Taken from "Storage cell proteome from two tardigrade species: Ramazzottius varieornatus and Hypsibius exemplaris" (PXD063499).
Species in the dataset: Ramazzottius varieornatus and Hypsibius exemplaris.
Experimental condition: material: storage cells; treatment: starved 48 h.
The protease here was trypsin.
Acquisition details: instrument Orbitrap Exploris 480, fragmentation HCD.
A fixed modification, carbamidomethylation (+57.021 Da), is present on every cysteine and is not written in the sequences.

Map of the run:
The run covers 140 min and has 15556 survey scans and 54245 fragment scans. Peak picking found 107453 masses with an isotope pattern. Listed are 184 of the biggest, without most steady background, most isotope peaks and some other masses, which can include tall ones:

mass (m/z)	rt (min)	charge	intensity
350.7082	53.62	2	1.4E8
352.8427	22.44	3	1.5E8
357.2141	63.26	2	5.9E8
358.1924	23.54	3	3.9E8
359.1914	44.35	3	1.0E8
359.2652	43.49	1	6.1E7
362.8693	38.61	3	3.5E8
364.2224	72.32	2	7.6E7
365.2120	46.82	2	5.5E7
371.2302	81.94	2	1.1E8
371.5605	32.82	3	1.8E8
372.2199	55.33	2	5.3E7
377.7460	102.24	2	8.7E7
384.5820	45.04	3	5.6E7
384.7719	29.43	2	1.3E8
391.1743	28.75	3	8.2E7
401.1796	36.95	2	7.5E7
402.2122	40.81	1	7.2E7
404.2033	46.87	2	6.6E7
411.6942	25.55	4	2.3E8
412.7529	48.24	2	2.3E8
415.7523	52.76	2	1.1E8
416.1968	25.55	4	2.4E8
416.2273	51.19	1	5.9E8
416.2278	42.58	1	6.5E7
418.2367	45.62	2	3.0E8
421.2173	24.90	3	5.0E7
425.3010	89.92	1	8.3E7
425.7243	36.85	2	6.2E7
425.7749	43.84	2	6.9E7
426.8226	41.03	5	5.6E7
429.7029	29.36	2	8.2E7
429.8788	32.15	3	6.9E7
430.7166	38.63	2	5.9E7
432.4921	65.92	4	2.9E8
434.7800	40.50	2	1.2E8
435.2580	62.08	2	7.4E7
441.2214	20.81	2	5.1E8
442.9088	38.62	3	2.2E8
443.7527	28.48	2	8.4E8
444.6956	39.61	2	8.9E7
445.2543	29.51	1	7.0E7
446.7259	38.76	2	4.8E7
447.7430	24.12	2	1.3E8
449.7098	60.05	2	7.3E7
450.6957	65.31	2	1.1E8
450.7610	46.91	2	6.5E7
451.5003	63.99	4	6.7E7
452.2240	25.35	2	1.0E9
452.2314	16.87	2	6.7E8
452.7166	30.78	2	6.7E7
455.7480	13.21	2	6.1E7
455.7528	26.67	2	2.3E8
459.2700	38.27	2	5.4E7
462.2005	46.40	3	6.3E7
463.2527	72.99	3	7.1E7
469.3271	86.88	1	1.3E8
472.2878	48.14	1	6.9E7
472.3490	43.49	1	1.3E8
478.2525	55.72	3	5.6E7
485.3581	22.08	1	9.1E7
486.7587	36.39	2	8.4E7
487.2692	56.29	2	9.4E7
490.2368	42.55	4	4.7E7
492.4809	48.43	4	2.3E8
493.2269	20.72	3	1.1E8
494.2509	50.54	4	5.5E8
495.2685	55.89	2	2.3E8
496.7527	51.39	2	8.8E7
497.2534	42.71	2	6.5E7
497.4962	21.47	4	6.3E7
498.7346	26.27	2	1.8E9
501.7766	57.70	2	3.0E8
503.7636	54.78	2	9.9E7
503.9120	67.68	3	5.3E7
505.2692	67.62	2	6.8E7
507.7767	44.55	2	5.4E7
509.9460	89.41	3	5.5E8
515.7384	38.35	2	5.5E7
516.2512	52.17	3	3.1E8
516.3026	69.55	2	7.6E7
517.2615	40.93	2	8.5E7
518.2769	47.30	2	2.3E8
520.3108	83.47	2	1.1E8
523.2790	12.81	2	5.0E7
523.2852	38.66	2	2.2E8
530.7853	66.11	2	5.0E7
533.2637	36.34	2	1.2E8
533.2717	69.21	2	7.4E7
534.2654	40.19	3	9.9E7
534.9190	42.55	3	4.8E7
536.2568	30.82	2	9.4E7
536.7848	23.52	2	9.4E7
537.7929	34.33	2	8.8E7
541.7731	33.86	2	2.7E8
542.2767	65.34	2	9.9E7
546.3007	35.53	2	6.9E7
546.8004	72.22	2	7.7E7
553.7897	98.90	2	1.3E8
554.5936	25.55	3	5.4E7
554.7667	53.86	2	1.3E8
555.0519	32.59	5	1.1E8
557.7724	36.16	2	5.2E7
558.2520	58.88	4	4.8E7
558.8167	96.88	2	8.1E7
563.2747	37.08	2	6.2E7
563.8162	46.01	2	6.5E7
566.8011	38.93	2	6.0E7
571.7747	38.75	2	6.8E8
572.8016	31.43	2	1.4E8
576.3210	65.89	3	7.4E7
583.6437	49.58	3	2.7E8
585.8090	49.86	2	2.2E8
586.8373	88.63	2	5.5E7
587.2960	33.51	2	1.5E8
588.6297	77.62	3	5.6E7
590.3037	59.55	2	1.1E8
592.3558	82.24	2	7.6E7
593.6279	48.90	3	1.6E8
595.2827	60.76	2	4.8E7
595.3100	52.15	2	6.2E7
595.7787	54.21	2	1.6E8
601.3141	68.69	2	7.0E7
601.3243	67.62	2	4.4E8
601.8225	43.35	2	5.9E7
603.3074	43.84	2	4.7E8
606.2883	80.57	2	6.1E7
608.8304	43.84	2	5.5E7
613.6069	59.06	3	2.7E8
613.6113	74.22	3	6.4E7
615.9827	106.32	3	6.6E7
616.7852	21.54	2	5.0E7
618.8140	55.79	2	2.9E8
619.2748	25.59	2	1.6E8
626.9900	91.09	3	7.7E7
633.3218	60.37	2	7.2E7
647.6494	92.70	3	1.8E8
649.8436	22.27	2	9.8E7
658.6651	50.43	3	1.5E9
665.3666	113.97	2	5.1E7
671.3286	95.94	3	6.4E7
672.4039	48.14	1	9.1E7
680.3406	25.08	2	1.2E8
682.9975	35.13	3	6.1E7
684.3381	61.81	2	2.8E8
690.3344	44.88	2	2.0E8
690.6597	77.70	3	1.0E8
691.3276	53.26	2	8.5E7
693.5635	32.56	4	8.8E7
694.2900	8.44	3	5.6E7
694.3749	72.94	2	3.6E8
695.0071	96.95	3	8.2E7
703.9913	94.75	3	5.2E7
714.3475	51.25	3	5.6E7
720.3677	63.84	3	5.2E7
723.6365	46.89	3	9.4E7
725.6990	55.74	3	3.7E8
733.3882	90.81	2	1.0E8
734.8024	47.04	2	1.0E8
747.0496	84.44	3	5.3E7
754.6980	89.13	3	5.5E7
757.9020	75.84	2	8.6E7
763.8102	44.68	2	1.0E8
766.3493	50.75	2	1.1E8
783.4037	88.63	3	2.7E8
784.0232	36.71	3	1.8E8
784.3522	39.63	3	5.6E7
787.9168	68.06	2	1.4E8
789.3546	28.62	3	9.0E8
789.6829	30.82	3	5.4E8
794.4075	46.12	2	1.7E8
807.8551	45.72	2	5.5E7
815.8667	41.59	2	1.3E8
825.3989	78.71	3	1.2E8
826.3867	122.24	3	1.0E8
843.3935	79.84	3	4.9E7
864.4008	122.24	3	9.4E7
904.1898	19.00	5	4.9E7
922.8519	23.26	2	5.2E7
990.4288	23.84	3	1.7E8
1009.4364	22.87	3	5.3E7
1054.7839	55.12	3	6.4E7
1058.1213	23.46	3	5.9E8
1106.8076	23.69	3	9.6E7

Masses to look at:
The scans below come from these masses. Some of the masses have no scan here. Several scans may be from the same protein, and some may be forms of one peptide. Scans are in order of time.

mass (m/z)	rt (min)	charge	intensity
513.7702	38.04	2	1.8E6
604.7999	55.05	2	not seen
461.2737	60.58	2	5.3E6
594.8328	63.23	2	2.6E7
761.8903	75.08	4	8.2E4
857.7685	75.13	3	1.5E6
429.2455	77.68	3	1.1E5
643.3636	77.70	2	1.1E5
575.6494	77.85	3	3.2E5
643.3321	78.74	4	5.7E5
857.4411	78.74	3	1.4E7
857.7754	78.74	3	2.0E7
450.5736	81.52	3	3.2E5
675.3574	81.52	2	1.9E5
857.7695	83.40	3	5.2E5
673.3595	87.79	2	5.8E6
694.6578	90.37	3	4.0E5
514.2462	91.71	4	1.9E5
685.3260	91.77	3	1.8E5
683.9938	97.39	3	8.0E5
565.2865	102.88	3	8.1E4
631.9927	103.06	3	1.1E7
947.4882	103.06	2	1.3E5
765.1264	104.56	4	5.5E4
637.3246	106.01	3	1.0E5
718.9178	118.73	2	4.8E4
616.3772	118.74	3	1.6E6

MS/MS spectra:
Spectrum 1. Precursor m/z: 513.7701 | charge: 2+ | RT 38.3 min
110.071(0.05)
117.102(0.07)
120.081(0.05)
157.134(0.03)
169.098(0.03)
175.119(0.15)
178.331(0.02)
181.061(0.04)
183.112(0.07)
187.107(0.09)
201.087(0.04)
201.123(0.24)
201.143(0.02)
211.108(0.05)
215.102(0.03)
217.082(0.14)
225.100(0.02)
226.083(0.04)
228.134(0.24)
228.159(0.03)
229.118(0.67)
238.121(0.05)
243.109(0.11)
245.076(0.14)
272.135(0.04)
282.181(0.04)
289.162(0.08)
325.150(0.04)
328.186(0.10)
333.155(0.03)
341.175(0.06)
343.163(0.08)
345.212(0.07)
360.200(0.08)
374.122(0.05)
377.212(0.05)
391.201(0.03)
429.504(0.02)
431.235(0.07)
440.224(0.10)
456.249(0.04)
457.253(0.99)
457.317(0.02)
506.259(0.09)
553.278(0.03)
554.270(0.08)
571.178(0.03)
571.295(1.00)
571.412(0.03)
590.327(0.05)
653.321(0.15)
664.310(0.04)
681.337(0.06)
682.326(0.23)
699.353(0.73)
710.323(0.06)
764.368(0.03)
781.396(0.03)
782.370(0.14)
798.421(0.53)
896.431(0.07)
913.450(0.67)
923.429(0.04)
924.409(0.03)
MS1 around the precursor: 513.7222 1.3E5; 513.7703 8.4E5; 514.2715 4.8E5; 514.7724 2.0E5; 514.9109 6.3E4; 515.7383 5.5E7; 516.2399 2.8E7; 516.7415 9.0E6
Peaks accounted for: y1 175.119, y2 289.162, y3 360.200, y4 457.253, y5 571.295, y6 699.353, y7 798.421, y8 913.450, b2 229.118, b3 328.186, b4 456.249, y2-NH3 272.135, y4-NH3 440.224, y5-NH3 554.270, y6-NH3 682.326, y7-NH3 781.396, y7-NH3 2+ 391.201, y8-NH3 896.431, b2-H2O 211.108, a2 201.123, int PA 169.098, int DV-CO 187.107, int DV 215.102, int VQ 228.134, int QN 243.109, int DVQ 343.163
Peptide matches: {"IDVQNPANR": "secure, 99%"}

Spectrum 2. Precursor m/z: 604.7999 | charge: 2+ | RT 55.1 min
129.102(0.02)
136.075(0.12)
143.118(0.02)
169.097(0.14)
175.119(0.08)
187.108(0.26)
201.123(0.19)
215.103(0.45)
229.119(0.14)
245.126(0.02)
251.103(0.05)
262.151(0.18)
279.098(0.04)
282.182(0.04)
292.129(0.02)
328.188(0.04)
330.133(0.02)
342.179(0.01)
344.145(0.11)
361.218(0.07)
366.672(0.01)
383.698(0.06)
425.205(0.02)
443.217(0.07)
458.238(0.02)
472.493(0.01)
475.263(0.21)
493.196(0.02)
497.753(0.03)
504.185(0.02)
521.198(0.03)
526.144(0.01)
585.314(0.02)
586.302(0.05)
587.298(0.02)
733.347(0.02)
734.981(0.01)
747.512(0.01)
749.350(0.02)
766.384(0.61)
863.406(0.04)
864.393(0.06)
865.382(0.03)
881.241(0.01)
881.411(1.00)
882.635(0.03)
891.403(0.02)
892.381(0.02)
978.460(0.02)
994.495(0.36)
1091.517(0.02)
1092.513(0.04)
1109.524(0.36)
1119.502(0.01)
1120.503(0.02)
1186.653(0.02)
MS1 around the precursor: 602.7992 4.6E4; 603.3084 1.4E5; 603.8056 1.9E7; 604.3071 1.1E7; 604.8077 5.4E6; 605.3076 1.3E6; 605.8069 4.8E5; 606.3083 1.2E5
Peaks accounted for: y1 175.119, y2 262.151, y3 361.218, y4 475.263, y6 766.384, y6 2+ 383.698, y7 881.411, y8 994.495, y8 2+ 497.753, y9 1109.524, b2 215.103, b3 328.188, b4 443.217, y2-NH3 245.126, y4-NH3 458.238, y5-H2O 585.314, y7-H2O 863.406, y7-NH3 864.393, y9-H2O 1091.517, b4-H2O 425.205, a2 187.108, int DI-CO 201.123, int DI 229.119, int DY-CO 251.103, int DY 279.098, int YQ 292.129, int QNV 342.179, int DID 344.145, int DYQN 521.198, immonium Y 136.075
Peptide matches: {"VDIDYQNVSR": "secure, 99%"}

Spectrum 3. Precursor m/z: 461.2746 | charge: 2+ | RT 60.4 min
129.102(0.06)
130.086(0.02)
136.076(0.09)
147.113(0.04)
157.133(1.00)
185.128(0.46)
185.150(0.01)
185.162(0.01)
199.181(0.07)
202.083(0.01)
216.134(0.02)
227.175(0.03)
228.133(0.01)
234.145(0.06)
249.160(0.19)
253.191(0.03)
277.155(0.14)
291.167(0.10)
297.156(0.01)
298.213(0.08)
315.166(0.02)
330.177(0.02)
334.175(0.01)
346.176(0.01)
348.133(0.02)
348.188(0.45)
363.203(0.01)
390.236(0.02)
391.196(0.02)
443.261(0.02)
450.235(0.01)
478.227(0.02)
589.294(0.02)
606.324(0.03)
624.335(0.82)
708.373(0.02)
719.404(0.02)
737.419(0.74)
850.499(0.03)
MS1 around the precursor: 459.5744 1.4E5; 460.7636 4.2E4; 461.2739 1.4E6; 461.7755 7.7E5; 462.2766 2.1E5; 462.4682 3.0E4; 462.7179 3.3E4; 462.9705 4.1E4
Peaks accounted for: y1 147.113, y2 234.145, y3 291.167, y4 348.188, y6 624.335, y7 737.419, y8 850.499, b2 185.128, b3 298.213, y1-H2O 129.102, y1-NH3 130.086, y2-H2O 216.134, y4-H2O 330.177, y6-H2O 606.324, y7-H2O 719.404, b4-H2O 443.261, a2 157.133, int LI-CO 199.181, int GGS 202.083, int LI 227.175, int IGG 228.133, int IY-CO 249.160, int IY 277.155, int IGGS 315.166, int YIG 334.175, int LIY 390.236, int YIGG 391.196, immonium Y 136.076
Peptide matches: {"ALIYIGGSK": "secure, 99%"}

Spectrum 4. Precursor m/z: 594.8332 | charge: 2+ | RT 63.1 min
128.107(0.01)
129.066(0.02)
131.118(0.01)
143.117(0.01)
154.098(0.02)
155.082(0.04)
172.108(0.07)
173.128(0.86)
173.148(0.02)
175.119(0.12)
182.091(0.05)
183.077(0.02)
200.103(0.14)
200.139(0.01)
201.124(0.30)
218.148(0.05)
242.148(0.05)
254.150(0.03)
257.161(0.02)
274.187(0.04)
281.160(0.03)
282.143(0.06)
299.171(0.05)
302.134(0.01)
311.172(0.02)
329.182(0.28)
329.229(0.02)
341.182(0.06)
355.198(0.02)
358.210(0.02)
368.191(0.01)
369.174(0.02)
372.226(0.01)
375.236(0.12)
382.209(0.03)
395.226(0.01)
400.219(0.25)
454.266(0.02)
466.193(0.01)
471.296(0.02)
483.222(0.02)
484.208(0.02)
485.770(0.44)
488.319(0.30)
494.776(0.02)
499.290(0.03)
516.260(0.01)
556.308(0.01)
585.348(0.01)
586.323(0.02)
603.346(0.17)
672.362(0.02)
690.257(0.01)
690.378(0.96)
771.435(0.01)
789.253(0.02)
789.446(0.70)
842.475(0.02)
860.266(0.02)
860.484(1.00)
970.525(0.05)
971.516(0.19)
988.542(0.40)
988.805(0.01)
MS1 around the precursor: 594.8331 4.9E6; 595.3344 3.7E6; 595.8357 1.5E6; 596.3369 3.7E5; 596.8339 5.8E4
Peaks accounted for: y1 175.119, y2 274.187, y3 375.236, y4 488.319, y5 603.346, y6 690.378, y7 789.446, y7 2+ 395.226, y8 860.484, y9 988.542, y9 2+ 494.776, b2 201.124, b3 329.182, b4 400.219, b5 499.290, b6 586.323, y2-NH3 257.161, y3-NH3 358.210, y4-NH3 471.296, y6-H2O 672.362, y7-H2O 771.435, y8-H2O 842.475, y9-H2O 970.525, y9-NH3 971.516, y9-H2O 2+ 485.770, b3-H2O 311.172, b4-H2O 382.209, a2 173.128, a4 372.226, int QA-CO 172.108, int QA 200.103, int LQ 242.148, int QAV 299.171, int VSD 302.134
Peptide matches: {"SLQAVSDITVR": "secure, 99%"}

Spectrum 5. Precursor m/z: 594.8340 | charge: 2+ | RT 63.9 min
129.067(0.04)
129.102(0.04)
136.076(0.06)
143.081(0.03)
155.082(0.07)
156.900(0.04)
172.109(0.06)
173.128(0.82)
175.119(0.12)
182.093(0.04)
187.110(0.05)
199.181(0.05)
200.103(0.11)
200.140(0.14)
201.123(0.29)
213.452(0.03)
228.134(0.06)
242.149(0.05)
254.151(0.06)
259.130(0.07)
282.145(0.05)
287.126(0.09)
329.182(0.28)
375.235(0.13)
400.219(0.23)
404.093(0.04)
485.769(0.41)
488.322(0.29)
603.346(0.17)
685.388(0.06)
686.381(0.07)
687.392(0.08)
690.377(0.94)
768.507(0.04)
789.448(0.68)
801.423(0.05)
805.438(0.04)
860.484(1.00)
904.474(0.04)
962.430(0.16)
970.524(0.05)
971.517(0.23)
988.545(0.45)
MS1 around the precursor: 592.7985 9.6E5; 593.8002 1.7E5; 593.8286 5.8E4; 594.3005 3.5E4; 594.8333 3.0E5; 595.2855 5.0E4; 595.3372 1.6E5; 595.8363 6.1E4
The same precursor as scan 4. Recurring here: that scan's y1, y3, y4, y5, y6, y7, y8 and y9.
Peaks accounted for: y1 175.119, y3 375.235, y4 488.322, y5 603.346, y6 690.377, y7 789.448, y8 860.484, y9 988.545, b2 201.123, b3 329.182, b4 400.219, y9-H2O 970.524, y9-NH3 971.517, y9-H2O 2+ 485.769, a2 173.128, int QA-CO 172.109, int VS 187.110, int QA 200.103, int LQ 242.149
Peptide matches: {"SLQAVSDITVR": "secure, 99%"}

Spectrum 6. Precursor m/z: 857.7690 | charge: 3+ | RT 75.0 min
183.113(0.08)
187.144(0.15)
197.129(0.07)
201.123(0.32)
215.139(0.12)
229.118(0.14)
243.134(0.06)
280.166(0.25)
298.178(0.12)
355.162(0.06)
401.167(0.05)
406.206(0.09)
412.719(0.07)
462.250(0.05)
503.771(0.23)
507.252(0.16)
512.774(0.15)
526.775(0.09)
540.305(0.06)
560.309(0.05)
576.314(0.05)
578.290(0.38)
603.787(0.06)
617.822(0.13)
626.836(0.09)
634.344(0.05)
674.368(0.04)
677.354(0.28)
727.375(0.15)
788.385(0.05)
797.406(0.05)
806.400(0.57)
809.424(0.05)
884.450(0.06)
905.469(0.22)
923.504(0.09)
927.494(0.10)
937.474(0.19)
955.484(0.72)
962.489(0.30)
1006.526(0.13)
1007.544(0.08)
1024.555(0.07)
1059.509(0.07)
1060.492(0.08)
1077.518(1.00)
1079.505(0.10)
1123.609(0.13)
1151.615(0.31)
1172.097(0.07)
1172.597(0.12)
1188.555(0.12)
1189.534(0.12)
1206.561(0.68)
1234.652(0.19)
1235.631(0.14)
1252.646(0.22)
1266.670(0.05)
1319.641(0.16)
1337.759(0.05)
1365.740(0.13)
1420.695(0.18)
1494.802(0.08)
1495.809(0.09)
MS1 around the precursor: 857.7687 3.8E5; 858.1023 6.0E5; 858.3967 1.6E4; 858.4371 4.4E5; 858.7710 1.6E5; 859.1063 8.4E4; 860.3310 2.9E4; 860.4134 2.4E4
Peaks accounted for: y4 406.206, y5 507.252, y6 578.290, y7 677.354, y8 806.400, y9 905.469, y10 962.489, y11 1077.518, y12 1206.561, y12 2+ 603.787, y13 1319.641, y14 1420.695, y23 2+ 1172.097, b2 229.118, b5 2+ 298.178, b7 797.406, b8 884.450, b9 955.484, b10 2+ 526.775, b11 1151.615, b11 2+ 576.314, b12 1252.646, b12 2+ 626.836, b13 1365.740, b14 1494.802, y8-H2O 788.385, y11-H2O 1059.509, y11-NH3 1060.492, y12-H2O 1188.555, y12-NH3 1189.534, b9-H2O 937.474, b12-H2O 1234.652, b12-NH3 1235.631, b12-H2O 2+ 617.822, b13-H2O 2+ 674.368, a2 201.123, a9 927.494, a11 1123.609, int TL-CO 187.144, int VP 197.129, int TL 215.139, int LE 243.134, int EN[Deamidated]GV 401.167, int PVTLE 540.305, y23 2+ isotope 1172.597, b14 isotope 1495.809
Peptide matches: {"EVPIRSDSAPVTLEN[Deamidated]GVEVATGSSR": "secure, 99%"}

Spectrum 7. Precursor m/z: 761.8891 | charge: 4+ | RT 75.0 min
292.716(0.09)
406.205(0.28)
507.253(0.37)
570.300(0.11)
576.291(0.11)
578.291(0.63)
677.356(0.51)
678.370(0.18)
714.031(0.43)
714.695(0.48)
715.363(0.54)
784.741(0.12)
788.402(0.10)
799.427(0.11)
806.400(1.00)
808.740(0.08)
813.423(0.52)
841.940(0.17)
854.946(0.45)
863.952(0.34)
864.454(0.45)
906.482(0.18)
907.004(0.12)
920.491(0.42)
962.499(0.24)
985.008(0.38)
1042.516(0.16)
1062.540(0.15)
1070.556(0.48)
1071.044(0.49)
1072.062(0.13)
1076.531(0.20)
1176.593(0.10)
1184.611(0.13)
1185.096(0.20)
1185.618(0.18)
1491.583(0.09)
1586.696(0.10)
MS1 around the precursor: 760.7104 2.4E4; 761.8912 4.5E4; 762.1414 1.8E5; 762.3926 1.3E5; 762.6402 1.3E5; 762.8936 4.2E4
Relative to scan 6, the neutral mass is about 473.24 Da heavier. Recurring here: scan 6's y4, y5, y6, y7, y8 and y10.
Peaks accounted for: y4 406.205, y5 507.253, y6 578.291, y7 677.356, y8 806.400, y10 962.499, y11 1076.531, b13 2+ 715.363, b15 2+ 813.423, b16 2+ 863.952, b16 3+ 576.291, b17 2+ 920.491, b18 2+ 985.008, b20 2+ 1070.556, b20 3+ 714.031, b22 2+ 1184.611, y8-H2O 788.402, y16-H2O 2+ 799.427, b10-NH3 2+ 570.300, b16-H2O 2+ 854.946, b16 2+ isotope 864.454
Peptide matches: {"FNGREVPIRSDSAPVTLENGVEVATGSSR": "probable, 90%"}

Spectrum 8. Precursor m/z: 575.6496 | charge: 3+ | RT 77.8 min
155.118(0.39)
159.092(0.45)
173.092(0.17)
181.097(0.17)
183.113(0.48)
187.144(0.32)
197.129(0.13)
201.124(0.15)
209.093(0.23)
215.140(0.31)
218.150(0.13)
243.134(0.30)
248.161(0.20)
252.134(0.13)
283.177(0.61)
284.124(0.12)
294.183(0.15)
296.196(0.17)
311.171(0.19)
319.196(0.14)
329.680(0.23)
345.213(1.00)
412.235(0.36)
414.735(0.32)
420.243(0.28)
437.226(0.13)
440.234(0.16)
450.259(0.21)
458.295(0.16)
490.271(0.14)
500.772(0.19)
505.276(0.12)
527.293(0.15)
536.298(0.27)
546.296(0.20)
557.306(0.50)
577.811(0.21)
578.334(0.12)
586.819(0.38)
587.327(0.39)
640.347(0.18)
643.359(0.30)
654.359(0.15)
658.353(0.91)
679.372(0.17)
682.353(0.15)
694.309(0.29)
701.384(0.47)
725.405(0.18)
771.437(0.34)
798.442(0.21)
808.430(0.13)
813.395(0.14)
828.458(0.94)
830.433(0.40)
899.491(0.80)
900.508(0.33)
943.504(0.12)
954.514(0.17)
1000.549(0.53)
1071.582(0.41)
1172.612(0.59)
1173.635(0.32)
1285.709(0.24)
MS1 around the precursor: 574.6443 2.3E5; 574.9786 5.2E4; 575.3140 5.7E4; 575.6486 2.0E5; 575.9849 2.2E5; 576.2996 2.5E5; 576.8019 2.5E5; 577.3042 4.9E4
Peaks accounted for: y2 218.150, y3 319.196, y4 420.243, y5 557.306, y6 658.353, y6 2+ 329.680, y7 771.437, y8 828.458, y8 2+ 414.735, y9 899.491, y9 2+ 450.259, y10 1000.549, y10 2+ 500.772, y11 1071.582, y11 2+ 536.298, y12 1172.612, y12 2+ 586.819, y13 1285.709, y13 2+ 643.359, b4 440.234, b6 654.359, b7 725.405, b10 954.514, y2-NH3 201.124, y6-H2O 640.347, y11-H2O 2+ 527.293, y12-H2O 2+ 577.811, b8-H2O 808.430, a4 412.235, int T[Dehydrated]V-CO 155.118, int TA 173.092, int T[Dehydrated]V 183.113, int LT-CO 187.144, int LT-H2O 197.129, int LT 215.140, int T[Dehydrated]VL 296.196, immonium W 159.092
Peptide matches: {"AWT[Dehydrated]VLTATAGITHTTAK": "probable, 85%", "none of these": "outside chance, 15%"}

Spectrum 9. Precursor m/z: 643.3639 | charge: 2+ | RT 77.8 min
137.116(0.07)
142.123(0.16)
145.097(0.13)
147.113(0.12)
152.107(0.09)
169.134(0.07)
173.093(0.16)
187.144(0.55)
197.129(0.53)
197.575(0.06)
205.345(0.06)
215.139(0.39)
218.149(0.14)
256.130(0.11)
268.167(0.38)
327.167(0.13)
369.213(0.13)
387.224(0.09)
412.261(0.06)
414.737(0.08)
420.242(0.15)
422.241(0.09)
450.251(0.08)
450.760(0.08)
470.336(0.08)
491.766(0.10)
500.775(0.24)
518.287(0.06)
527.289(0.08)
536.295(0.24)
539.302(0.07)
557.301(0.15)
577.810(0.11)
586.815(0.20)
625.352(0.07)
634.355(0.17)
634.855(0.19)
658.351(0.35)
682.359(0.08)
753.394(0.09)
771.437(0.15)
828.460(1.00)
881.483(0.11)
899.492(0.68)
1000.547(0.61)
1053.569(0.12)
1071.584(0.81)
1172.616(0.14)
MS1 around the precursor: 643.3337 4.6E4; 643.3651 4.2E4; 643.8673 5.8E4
Against scan 8, the neutral mass is about 439.21 Da lighter. The peaks in common include that scan's y9, y9 2+, y10, y10 2+, y11, y11 2+, y12 and y12 2+. Shifted by that mass: scan 8's b6 to 215.139 (b2 here).
Peaks accounted for: y1 147.113, y2 218.149, y4 420.242, y5 557.301, y6 658.351, y7 771.437, y8 828.460, y8 2+ 414.737, y9 899.492, y9 2+ 450.251, y10 1000.547, y10 2+ 500.775, y11 1071.584, y11 2+ 536.295, y12 1172.616, y12 2+ 586.815, b2 215.139, b4 387.224, y5-H2O 539.302, y9-H2O 881.483, y10-H2O 2+ 491.766, y11-H2O 1053.569, y11-H2O 2+ 527.289, y12-H2O 2+ 577.810, b2-H2O 197.129, b3-H2O 268.167, b4-H2O 369.213, a2 187.144, precursor-H2O 2+ 634.355, precursor-NH3 2+ 634.855, int TA-CO 145.097, int TA 173.093
Peptide matches: {"LTATAGITHTTAK": "probable, 90%"}

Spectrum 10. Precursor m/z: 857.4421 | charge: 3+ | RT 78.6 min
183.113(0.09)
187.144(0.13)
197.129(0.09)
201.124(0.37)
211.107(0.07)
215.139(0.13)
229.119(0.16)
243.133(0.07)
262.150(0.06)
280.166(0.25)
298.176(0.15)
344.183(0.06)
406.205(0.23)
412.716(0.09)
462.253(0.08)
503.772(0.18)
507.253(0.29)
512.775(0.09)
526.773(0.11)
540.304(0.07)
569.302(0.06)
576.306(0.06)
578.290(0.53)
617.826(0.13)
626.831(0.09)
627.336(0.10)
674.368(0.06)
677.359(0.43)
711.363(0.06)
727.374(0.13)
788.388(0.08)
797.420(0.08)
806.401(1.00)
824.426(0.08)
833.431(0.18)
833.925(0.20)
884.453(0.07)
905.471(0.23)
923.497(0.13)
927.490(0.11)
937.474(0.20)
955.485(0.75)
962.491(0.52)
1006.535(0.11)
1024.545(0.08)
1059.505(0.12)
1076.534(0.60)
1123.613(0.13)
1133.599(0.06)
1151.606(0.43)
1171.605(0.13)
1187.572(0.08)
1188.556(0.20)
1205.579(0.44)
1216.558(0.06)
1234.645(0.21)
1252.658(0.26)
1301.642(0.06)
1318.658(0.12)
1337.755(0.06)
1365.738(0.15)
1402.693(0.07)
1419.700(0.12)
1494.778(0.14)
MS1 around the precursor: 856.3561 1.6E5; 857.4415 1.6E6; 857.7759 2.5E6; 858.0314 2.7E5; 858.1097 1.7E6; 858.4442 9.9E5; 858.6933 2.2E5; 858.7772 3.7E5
Against scan 6, this peptide measures about 0.98 Da lighter. Shared peaks include scan 6's b14, y4, y5, y6, y7, y8, y9 and y10. Moved by the same mass, divided by the ion's charge: scan 6's y11 to 1076.534, y12 to 1205.579, y13 to 1318.658, y14 to 1419.700, y23 2+ to 1171.605.
Peaks accounted for: y2 262.150, y4 406.205, y5 507.253, y6 578.290, y7 677.359, y8 806.401, y9 905.471, y10 962.491, y11 1076.534, y12 1205.579, y13 1318.658, y14 1419.700, y23 2+ 1171.605, b2 229.119, b7 797.420, b8 884.453, b9 955.485, b10 2+ 526.773, b11 1151.606, b11 2+ 576.306, b12 1252.658, b12 2+ 626.831, b13 1365.738, b14 1494.778, b16 2+ 833.431, y8-H2O 788.388, y11-NH3 1059.505, y12-H2O 1187.572, y12-NH3 1188.556, y13-NH3 1301.642, y14-NH3 1402.693, b2-H2O 211.107, b9-H2O 937.474, b11-H2O 1133.599, b12-H2O 1234.645, b12-H2O 2+ 617.826, b13-H2O 2+ 674.368, b16-H2O 2+ 824.426, a2 201.124, a9 927.490, a11 1123.613, int TL-CO 187.144, int VP 197.129, int TL 215.139, int LE 243.133, int PVT-H2O 280.166, int PVT 298.176, int TLE 344.183, int PVTLE 540.304, int PIRSD 569.302, b12 2+ isotope 627.336, b16 2+ isotope 833.925
Peptide matches: {"EVPIRSDSAPVTLENGVEVATGSSR": "secure, 99%"}

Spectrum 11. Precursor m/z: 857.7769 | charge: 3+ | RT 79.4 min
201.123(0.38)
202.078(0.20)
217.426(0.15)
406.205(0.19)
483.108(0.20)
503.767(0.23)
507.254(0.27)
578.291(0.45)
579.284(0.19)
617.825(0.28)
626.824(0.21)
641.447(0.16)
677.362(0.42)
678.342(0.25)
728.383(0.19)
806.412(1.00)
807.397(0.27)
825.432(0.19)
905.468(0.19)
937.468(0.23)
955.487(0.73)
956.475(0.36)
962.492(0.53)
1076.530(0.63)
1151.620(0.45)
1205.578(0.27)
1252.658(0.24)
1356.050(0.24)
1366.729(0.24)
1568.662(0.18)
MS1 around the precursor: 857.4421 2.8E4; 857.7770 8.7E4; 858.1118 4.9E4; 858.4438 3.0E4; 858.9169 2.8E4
Peaks accounted for: y4 406.205, y5 507.254, y6 578.291, y7 677.362, y8 806.412, y9 905.468, y10 962.492, y11 1076.530, y12 1205.578, b9 955.487, b11 1151.620, b12 1252.658, b12 2+ 626.824, b9-H2O 937.468, b12-H2O 2+ 617.825, a2 201.123
Peptide matches: {"EVPIRSDSAPVTLENGVEVATGSSR via the M+1 peak": "secure, 99%"}

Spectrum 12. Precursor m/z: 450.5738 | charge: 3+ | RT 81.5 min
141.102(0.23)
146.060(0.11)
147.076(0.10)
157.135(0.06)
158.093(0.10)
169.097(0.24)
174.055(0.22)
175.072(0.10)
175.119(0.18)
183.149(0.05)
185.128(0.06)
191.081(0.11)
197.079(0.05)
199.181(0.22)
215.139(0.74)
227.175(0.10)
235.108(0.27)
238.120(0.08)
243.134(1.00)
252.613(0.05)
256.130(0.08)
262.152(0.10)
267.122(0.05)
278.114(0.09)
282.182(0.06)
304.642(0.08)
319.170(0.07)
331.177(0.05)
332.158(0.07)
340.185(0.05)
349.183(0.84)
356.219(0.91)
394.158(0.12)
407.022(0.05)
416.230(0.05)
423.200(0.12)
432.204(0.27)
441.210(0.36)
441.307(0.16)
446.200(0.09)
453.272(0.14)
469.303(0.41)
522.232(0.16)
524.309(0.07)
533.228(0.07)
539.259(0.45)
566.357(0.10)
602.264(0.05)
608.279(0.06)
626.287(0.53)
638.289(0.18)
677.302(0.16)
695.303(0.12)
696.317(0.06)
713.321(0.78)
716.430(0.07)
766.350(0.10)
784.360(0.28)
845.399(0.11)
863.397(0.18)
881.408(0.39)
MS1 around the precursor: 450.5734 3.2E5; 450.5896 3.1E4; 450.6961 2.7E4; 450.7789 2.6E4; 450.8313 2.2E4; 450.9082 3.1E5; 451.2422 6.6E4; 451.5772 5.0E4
Peaks accounted for: y1 175.119, y2 262.152, y3 349.183, y4 539.259, y5 626.287, y6 713.321, y7 784.360, y8 881.408, y8 2+ 441.210, b2 243.134, b3 356.219, b4 469.303, b5 566.357, y1-NH3 158.093, y3-H2O 331.177, y3-NH3 332.158, y4-NH3 522.232, y5-H2O 608.279, y5-H2O 2+ 304.642, y7-H2O 766.350, y8-H2O 863.397, y8-H2O 2+ 432.204, a2 215.139, a4 441.307, int PA-CO 141.102, int SS-CO 147.076, int PA 169.097, int SS 175.072, int LL-CO 199.181, int LL 227.175, int PAS-H2O 238.120, int PAS 256.130, int SW[Trp->Kynurenin] 278.114, int LPA 282.182, int ELLP 453.272
Peptide matches: {"IELLPASSW[Trp->Kynurenin]SSR": "probable, 90%"}

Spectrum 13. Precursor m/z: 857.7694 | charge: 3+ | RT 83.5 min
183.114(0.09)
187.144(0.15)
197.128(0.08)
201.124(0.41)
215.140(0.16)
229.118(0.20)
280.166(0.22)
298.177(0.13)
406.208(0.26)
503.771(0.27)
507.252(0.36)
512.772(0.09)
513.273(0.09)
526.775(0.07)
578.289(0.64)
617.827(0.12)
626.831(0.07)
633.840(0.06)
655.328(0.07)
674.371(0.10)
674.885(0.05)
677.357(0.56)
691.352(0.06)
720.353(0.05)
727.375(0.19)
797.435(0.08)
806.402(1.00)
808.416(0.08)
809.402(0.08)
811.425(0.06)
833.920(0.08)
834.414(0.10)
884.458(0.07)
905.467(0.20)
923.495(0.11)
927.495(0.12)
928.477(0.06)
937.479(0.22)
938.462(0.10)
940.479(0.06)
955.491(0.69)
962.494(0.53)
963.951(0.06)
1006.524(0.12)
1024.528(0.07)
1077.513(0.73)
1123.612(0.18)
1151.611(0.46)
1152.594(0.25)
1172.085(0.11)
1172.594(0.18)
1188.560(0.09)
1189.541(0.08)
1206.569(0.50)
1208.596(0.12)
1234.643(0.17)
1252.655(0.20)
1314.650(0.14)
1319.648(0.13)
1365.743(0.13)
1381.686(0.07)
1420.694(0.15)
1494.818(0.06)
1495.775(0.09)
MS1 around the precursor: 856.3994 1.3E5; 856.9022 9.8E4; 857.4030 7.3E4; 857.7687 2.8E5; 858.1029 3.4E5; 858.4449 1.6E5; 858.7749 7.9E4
Same precursor as scan 6, but 9 min later. The peaks in common include scan 6's y8, y9, y10, y11, y12, y13, y14 and y23 2+.
Peaks accounted for: y4 406.208, y5 507.252, y6 578.289, y7 677.357, y8 806.402, y9 905.467, y10 962.494, y11 1077.513, y12 1206.569, y13 1319.648, y14 1420.694, y23 2+ 1172.085, b2 229.118, b5 2+ 298.177, b8 884.458, b9 955.491, b10 2+ 526.775, b11 1151.611, b12 1252.655, b12 2+ 626.831, b13 1365.743, b16 2+ 833.920, y12-H2O 1188.560, y12-NH3 1189.541, b9-H2O 937.479, b9-NH3 938.462, b12-H2O 1234.643, b12-H2O 2+ 617.827, b13-H2O 2+ 674.371, b20-NH3 2+ 1024.528, a2 201.124, a9 927.495, a11 1123.612, int TL-CO 187.144, int VP 197.128, int TL 215.140, int PVTLEN[Deamidated] 655.328, b16 2+ isotope 834.414, y23 2+ isotope 1172.594
Peptide matches: {"EVPIRSDSAPVTLEN[Deamidated]GVEVATGSSR": "secure, 99%"}

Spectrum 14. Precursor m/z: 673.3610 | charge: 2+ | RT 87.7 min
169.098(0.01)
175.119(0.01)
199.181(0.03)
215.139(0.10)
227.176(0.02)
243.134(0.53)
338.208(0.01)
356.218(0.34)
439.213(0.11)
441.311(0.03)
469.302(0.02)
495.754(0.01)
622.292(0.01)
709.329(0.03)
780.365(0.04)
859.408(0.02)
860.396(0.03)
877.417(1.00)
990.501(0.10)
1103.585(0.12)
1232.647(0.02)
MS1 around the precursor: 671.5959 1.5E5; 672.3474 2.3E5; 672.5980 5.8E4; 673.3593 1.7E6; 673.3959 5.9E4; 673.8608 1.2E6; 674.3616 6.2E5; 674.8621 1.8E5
Compared with scan 12, the neutral mass is about 3.99 Da lighter. Shared peaks include scan 12's b2, b3, b4 and y1. Moved by the same mass, divided by the ion's charge: scan 12's y5 to 622.292, y6 to 709.329, y7 to 780.365, y8 to 877.417, y8 2+ to 439.213.
Peaks accounted for: y1 175.119, y5 622.292, y6 709.329, y7 780.365, y8 877.417, y8 2+ 439.213, y9 990.501, y9 2+ 495.754, y10 1103.585, b2 243.134, b3 356.218, b4 469.302, y8-H2O 859.408, y8-NH3 860.396, b3-H2O 338.208, a2 215.139, a4 441.311, int PA 169.098, int LL-CO 199.181, int LL 227.176
Peptide matches: {"IELLPASSWSSR": "secure, 99%"}

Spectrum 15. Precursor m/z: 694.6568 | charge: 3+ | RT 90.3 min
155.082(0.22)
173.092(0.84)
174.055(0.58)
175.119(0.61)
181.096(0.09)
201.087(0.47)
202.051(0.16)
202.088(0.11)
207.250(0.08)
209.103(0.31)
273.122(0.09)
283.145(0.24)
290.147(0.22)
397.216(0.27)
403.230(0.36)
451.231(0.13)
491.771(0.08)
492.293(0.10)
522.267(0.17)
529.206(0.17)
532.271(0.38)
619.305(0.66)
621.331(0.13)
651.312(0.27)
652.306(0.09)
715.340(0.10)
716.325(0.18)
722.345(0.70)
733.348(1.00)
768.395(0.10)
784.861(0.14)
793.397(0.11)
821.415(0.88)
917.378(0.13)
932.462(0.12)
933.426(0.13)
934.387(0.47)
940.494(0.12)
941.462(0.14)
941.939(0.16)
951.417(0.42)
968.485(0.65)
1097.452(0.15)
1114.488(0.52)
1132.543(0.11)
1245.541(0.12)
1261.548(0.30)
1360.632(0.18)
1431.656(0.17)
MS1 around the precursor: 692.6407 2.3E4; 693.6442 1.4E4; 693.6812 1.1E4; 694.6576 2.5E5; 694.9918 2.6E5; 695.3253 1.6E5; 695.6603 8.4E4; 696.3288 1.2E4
Peaks accounted for: y1 175.119, y2 290.147, y3 403.230, y4 532.271, y5 619.305, y6 733.348, y7 951.417, y8 1114.488, y9 1261.548, y11 1431.656, y11 2+ 716.325, y12 2+ 784.861, b2 201.087, b6 651.312, b7 722.345, b8 821.415, b9 968.485, y2-NH3 273.122, y6-H2O 715.340, y7-NH3 934.387, y8-NH3 1097.452, a2 173.092, a9 940.494, int AH 209.103, int ELAH 451.231, int FYW[Dioxidation] 529.206, b2 isotope 202.088
Peptide matches: {"AEELAHAVFYW[Dioxidation]NSEIDR": "probable, 90%"}

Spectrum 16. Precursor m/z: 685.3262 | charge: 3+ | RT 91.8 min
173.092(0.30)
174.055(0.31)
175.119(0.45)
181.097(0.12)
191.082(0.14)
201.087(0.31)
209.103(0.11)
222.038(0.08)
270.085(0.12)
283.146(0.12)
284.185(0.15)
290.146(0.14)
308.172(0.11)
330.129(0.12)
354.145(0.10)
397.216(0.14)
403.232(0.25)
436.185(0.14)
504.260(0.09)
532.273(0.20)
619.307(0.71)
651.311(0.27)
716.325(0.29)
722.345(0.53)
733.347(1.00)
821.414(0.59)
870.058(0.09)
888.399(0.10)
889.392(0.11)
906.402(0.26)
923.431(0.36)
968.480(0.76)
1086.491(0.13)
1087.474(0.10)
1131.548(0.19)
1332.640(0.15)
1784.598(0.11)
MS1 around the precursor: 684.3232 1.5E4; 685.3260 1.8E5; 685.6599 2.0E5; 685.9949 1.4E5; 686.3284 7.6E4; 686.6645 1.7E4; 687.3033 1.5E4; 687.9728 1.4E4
Relative to scan 15, the neutral mass is about 27.99 Da lighter. Recurring here: scan 15's b8, b9, y1, y2, y3, y4, y5 and y6. Shifted by that mass: scan 15's y7 to 923.431, y8 to 1086.491.
Peaks accounted for: y1 175.119, y2 290.146, y3 403.232, y4 532.273, y5 619.307, y6 733.347, y7 923.431, y8 1086.491, y10 1332.640, b2 201.087, b3 330.129, b6 651.311, b7 722.345, b8 821.414, b9 968.480, b10 1131.548, y6-NH3 716.325, y7-NH3 906.402, a2 173.092, int AH 209.103, int HAV 308.172, int YW[Trp->Kynurenin] 354.145
Peptide matches: {"AEELAHAVFYW[Trp->Kynurenin]NSEIDR": "probable, 90%"}

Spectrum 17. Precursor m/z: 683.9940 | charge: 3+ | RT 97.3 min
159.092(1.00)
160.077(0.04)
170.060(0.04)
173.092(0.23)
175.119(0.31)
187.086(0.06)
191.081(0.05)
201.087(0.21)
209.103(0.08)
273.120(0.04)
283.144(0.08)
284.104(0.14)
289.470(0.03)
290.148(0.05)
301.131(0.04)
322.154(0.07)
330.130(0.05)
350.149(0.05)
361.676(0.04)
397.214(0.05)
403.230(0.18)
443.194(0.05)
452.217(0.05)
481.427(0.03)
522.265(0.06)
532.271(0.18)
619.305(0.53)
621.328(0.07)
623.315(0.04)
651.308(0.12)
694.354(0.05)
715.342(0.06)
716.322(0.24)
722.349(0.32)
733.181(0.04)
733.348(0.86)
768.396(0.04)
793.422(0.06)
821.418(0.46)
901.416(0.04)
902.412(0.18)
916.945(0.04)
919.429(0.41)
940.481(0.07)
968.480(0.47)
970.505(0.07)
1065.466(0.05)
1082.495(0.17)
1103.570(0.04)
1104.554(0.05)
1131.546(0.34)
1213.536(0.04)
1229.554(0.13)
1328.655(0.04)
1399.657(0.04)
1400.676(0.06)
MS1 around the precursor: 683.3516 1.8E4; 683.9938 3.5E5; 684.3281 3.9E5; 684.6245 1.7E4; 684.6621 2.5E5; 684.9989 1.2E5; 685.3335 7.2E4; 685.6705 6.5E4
Relative to scan 16, the neutral mass is about 4.00 Da lighter. The peaks in common include scan 16's b9, b10, y1, y2, y3, y4, y5 and y6. Moved by the same mass: scan 16's y7 to 919.429, y8 to 1082.495.
Peaks accounted for: y1 175.119, y2 290.148, y3 403.230, y4 532.271, y5 619.305, y6 733.348, y7 919.429, y8 1082.495, y9 1229.554, y11 1399.657, b2 201.087, b3 330.130, b6 651.308, b7 722.349, b7 2+ 361.676, b8 821.418, b9 968.480, b10 1131.546, y2-NH3 273.120, y6-H2O 715.342, y6-NH3 716.322, y7-H2O 901.416, y7-NH3 902.412, y8-NH3 1065.466, y15-NH3 2+ 916.945, a2 173.092, a6 623.315, a7 694.354, a8 793.422, int AH 209.103, int WN 301.131, int YW-CO 322.154, int YW 350.149, immonium W 159.092
Peptide matches: {"AEELAHAVFYWNSEIDR": "secure, 99%"}

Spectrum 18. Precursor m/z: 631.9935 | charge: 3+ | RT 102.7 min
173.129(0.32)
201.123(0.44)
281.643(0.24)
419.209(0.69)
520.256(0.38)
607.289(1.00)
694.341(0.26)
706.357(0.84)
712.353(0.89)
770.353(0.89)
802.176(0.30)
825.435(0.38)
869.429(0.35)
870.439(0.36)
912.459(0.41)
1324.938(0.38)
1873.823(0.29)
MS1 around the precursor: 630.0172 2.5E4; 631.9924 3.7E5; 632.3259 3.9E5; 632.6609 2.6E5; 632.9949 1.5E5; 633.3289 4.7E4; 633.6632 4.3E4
Peaks accounted for: y3 419.209, y4 520.256, y5 607.289, y6 770.353, b2 201.123, y6-CH4SO 706.357, a2 173.129
Peptide matches: {"LSPTGELVDIVYSTPM[Oxidation]R": "probable, 90%"}

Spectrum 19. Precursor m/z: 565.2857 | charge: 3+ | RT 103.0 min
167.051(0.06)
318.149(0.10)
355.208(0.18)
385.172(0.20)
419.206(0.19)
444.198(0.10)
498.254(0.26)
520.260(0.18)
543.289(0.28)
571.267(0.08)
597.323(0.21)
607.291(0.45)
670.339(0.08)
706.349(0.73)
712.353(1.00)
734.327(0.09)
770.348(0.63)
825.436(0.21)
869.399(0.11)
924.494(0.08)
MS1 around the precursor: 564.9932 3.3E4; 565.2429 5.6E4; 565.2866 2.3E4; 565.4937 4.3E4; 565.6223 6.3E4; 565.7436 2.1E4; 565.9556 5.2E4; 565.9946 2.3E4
Relative to scan 18, this peptide measures about 200.12 Da lighter. Recurring here: that scan's y3, y4, y5 and y6.
Peaks accounted for: y3 419.206, y4 520.260, y5 607.291, y6 770.348, b4 385.172, b5 498.254, b6 597.323, b7 712.353, b8 825.436, b9 924.494, y3-CH4SO 355.208, y5-CH4SO 543.289, y6-CH4SO 706.349
Peptide matches: {"PTGELVDIVYSTPM[Oxidation]R": "probable, 95%"}

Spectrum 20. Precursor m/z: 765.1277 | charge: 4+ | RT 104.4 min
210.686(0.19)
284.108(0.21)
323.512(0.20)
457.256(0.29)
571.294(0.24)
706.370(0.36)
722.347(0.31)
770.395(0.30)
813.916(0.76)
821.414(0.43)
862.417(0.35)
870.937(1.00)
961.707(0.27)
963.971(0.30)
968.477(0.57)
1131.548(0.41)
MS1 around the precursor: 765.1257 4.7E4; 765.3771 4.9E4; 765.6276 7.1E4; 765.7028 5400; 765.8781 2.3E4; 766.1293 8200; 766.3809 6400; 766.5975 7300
Compared with scan 17, this peptide measures about 1007.52 Da heavier. Recurring here: scan 17's b7, b8, b9 and b10.
Peaks accounted for: y4 457.256, y5 571.294, y13 2+ 770.395, y14 2+ 813.916, y15 2+ 870.937, y16 2+ 963.971, b7 722.347, b8 821.414, b9 968.477, b10 1131.548, y15-NH3 2+ 862.417
Peptide matches: {"AEELAHAVFYWNSEIDRIDVQNPANR": "probable, 90%"}

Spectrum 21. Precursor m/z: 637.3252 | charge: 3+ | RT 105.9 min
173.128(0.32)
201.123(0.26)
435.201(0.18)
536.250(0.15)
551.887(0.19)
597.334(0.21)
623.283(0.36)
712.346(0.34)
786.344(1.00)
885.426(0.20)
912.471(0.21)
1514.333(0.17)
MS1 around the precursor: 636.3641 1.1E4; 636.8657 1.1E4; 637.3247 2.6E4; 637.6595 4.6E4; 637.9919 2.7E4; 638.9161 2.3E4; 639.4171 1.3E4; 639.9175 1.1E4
Peaks accounted for: y3 435.201, y4 536.250, y5 623.283, y6 786.344, y7 885.426, b2 201.123, b9 912.471, a2 173.128
Peptide matches: {"LSPTGELVDIVYSTP[Oxidation]M[Oxidation]R": "uncertain, 40%", "none of these": "uncertain, 60%"}

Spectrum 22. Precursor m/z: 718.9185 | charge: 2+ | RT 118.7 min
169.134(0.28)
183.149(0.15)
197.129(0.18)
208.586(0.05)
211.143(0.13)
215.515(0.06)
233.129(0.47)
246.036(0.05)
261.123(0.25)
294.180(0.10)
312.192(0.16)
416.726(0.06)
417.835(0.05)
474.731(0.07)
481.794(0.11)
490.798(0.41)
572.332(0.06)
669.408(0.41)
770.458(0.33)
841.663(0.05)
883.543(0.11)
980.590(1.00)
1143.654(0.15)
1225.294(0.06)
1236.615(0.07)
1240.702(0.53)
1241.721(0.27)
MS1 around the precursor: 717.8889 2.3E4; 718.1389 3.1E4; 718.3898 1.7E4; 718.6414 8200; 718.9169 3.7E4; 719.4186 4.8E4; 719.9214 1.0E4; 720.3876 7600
Peaks accounted for: y6 669.408, y7 770.458, y8 883.543, y9 980.590, y9 2+ 490.798, y10 1143.654, y10 2+ 572.332, y11 1240.702, b2 197.129, b3 294.180, y9-H2O 2+ 481.794, a2 169.134, int PI-CO 183.149, int PI 211.143, int PY-CO 233.129, int PY 261.123, int PIT 312.192
Peptide matches: {"PVPYPITPIVANR": "secure, 99%"}

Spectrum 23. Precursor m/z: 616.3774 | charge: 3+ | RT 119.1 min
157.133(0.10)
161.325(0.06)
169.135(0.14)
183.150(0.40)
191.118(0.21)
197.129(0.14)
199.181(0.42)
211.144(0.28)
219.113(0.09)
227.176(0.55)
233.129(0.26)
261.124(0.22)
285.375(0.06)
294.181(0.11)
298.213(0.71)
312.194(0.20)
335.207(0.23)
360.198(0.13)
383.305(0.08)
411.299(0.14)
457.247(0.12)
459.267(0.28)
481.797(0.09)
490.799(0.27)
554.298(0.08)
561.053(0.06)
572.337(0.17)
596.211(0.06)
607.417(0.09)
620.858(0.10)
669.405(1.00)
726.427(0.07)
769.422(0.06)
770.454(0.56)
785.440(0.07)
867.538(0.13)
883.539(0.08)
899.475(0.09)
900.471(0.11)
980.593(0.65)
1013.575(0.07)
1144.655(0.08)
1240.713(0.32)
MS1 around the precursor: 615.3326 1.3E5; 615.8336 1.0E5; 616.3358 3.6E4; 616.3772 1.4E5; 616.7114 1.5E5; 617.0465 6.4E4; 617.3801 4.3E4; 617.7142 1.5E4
Against scan 22, this peptide measures about 410.29 Da heavier. The two peak together, so the shorter may have broken off the longer in the ion source. Shared peaks include scan 22's y6, y7, y8, y9, y9 2+, y10 2+ and y11. Shifted by that mass: that scan's b2 to 607.417 (b6 here).
Peaks accounted for: y3 360.198, y4 459.267, y6 669.405, y6 2+ 335.207, y7 770.454, y8 883.539, y9 980.593, y9 2+ 490.799, y10 2+ 572.337, y11 1240.713, y11 2+ 620.858, b2 227.176, b3 298.213, b4 411.299, b6 607.417, b8 867.538, y9-H2O 2+ 481.797, a2 199.181, a4 383.305, int PV-CO 169.135, int IP-CO 183.150, int PV 197.129, int IP 211.144, int PY-CO 233.129, int PY 261.124, int PVP 294.181, int PIT 312.194, int PVPY 457.247, int PVPYP 554.298
Peptide matches: {"LLAIPVPYPITPIVANR": "secure, 99%"}

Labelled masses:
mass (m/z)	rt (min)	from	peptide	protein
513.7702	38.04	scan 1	IDVQNPANR	Vitellogenin (A0A1D1UN12)
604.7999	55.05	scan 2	VDIDYQNVSR	Vitellogenin (A0A1D1UN12)
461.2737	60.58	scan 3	ALIYIGGSK	Vitellogenin (A0A1D1UN12)
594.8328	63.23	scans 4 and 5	SLQAVSDITVR	Vitellogenin (A0A1D1UN12)
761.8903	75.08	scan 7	FNGREVPIRSDSAPVTLENGVEVATGSSR	Vitellogenin (A0A1D1UN12)
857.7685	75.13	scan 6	EVPIRSDSAPVTLEN[Deamidated]GVEVATGSSR	Vitellogenin (A0A1D1UN12)
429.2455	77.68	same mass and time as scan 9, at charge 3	LTATAGITHTTAK	Vitellogenin (A0A1D1UN12)
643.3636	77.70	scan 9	LTATAGITHTTAK	Vitellogenin (A0A1D1UN12)
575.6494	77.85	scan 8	AWT[Dehydrated]VLTATAGITHTTAK	Vitellogenin (A0A1D1UN12)
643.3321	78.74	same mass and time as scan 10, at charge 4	EVPIRSDSAPVTLENGVEVATGSSR	Vitellogenin (A0A1D1UN12)
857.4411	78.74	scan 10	EVPIRSDSAPVTLENGVEVATGSSR	Vitellogenin (A0A1D1UN12)
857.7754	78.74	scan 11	EVPIRSDSAPVTLENGVEVATGSSR via the M+1 peak	Vitellogenin (A0A1D1UN12)
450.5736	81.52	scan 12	IELLPASSW[Trp->Kynurenin]SSR	Vitellogenin (A0A1D1UN12)
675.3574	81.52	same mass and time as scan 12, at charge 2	IELLPASSW[Trp->Kynurenin]SSR	Vitellogenin (A0A1D1UN12)
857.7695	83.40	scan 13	EVPIRSDSAPVTLEN[Deamidated]GVEVATGSSR	Vitellogenin (A0A1D1UN12)
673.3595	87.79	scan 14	IELLPASSWSSR	Vitellogenin (A0A1D1UN12)
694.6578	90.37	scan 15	AEELAHAVFYW[Dioxidation]NSEIDR	Vitellogenin (A0A1D1UN12)
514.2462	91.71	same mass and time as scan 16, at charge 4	AEELAHAVFYW[Trp->Kynurenin]NSEIDR	Vitellogenin (A0A1D1UN12)
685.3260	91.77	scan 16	AEELAHAVFYW[Trp->Kynurenin]NSEIDR	Vitellogenin (A0A1D1UN12)
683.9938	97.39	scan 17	AEELAHAVFYWNSEIDR	Vitellogenin (A0A1D1UN12)
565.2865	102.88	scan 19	PTGELVDIVYSTPM[Oxidation]R	Vitellogenin (A0A1D1UN12)
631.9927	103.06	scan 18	LSPTGELVDIVYSTPM[Oxidation]R	Vitellogenin (A0A1D1UN12)
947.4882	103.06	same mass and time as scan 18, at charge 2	LSPTGELVDIVYSTPM[Oxidation]R	Vitellogenin (A0A1D1UN12)
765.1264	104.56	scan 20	AEELAHAVFYWNSEIDRIDVQNPANR	Vitellogenin (A0A1D1UN12)
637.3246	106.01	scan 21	LSPTGELVDIVYSTP[Oxidation]M[Oxidation]R (only a guess)	Vitellogenin (A0A1D1UN12), if the peptide is right
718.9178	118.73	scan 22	PVPYPITPIVANR	Vitellogenin (A0A1D1UN12)
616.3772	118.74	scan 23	LLAIPVPYPITPIVANR	Vitellogenin (A0A1D1UN12)

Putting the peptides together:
- Scans 1, 2, 3, 4, 5, 6, 7, 8, 9, 10, 11, 12, 13, 14, 15, 16, 17, 18, 19, 20, 22 and 23: 15 peptides of Vitellogenin (RvY_01318-1, A0A1D1UN12). These scans cover residues 1433-1442, 1451-1476, 1483-1499, 1503-1519, 1572-1588 and 1590-1650 of its 1860 residues. Scan 21 may belong here too.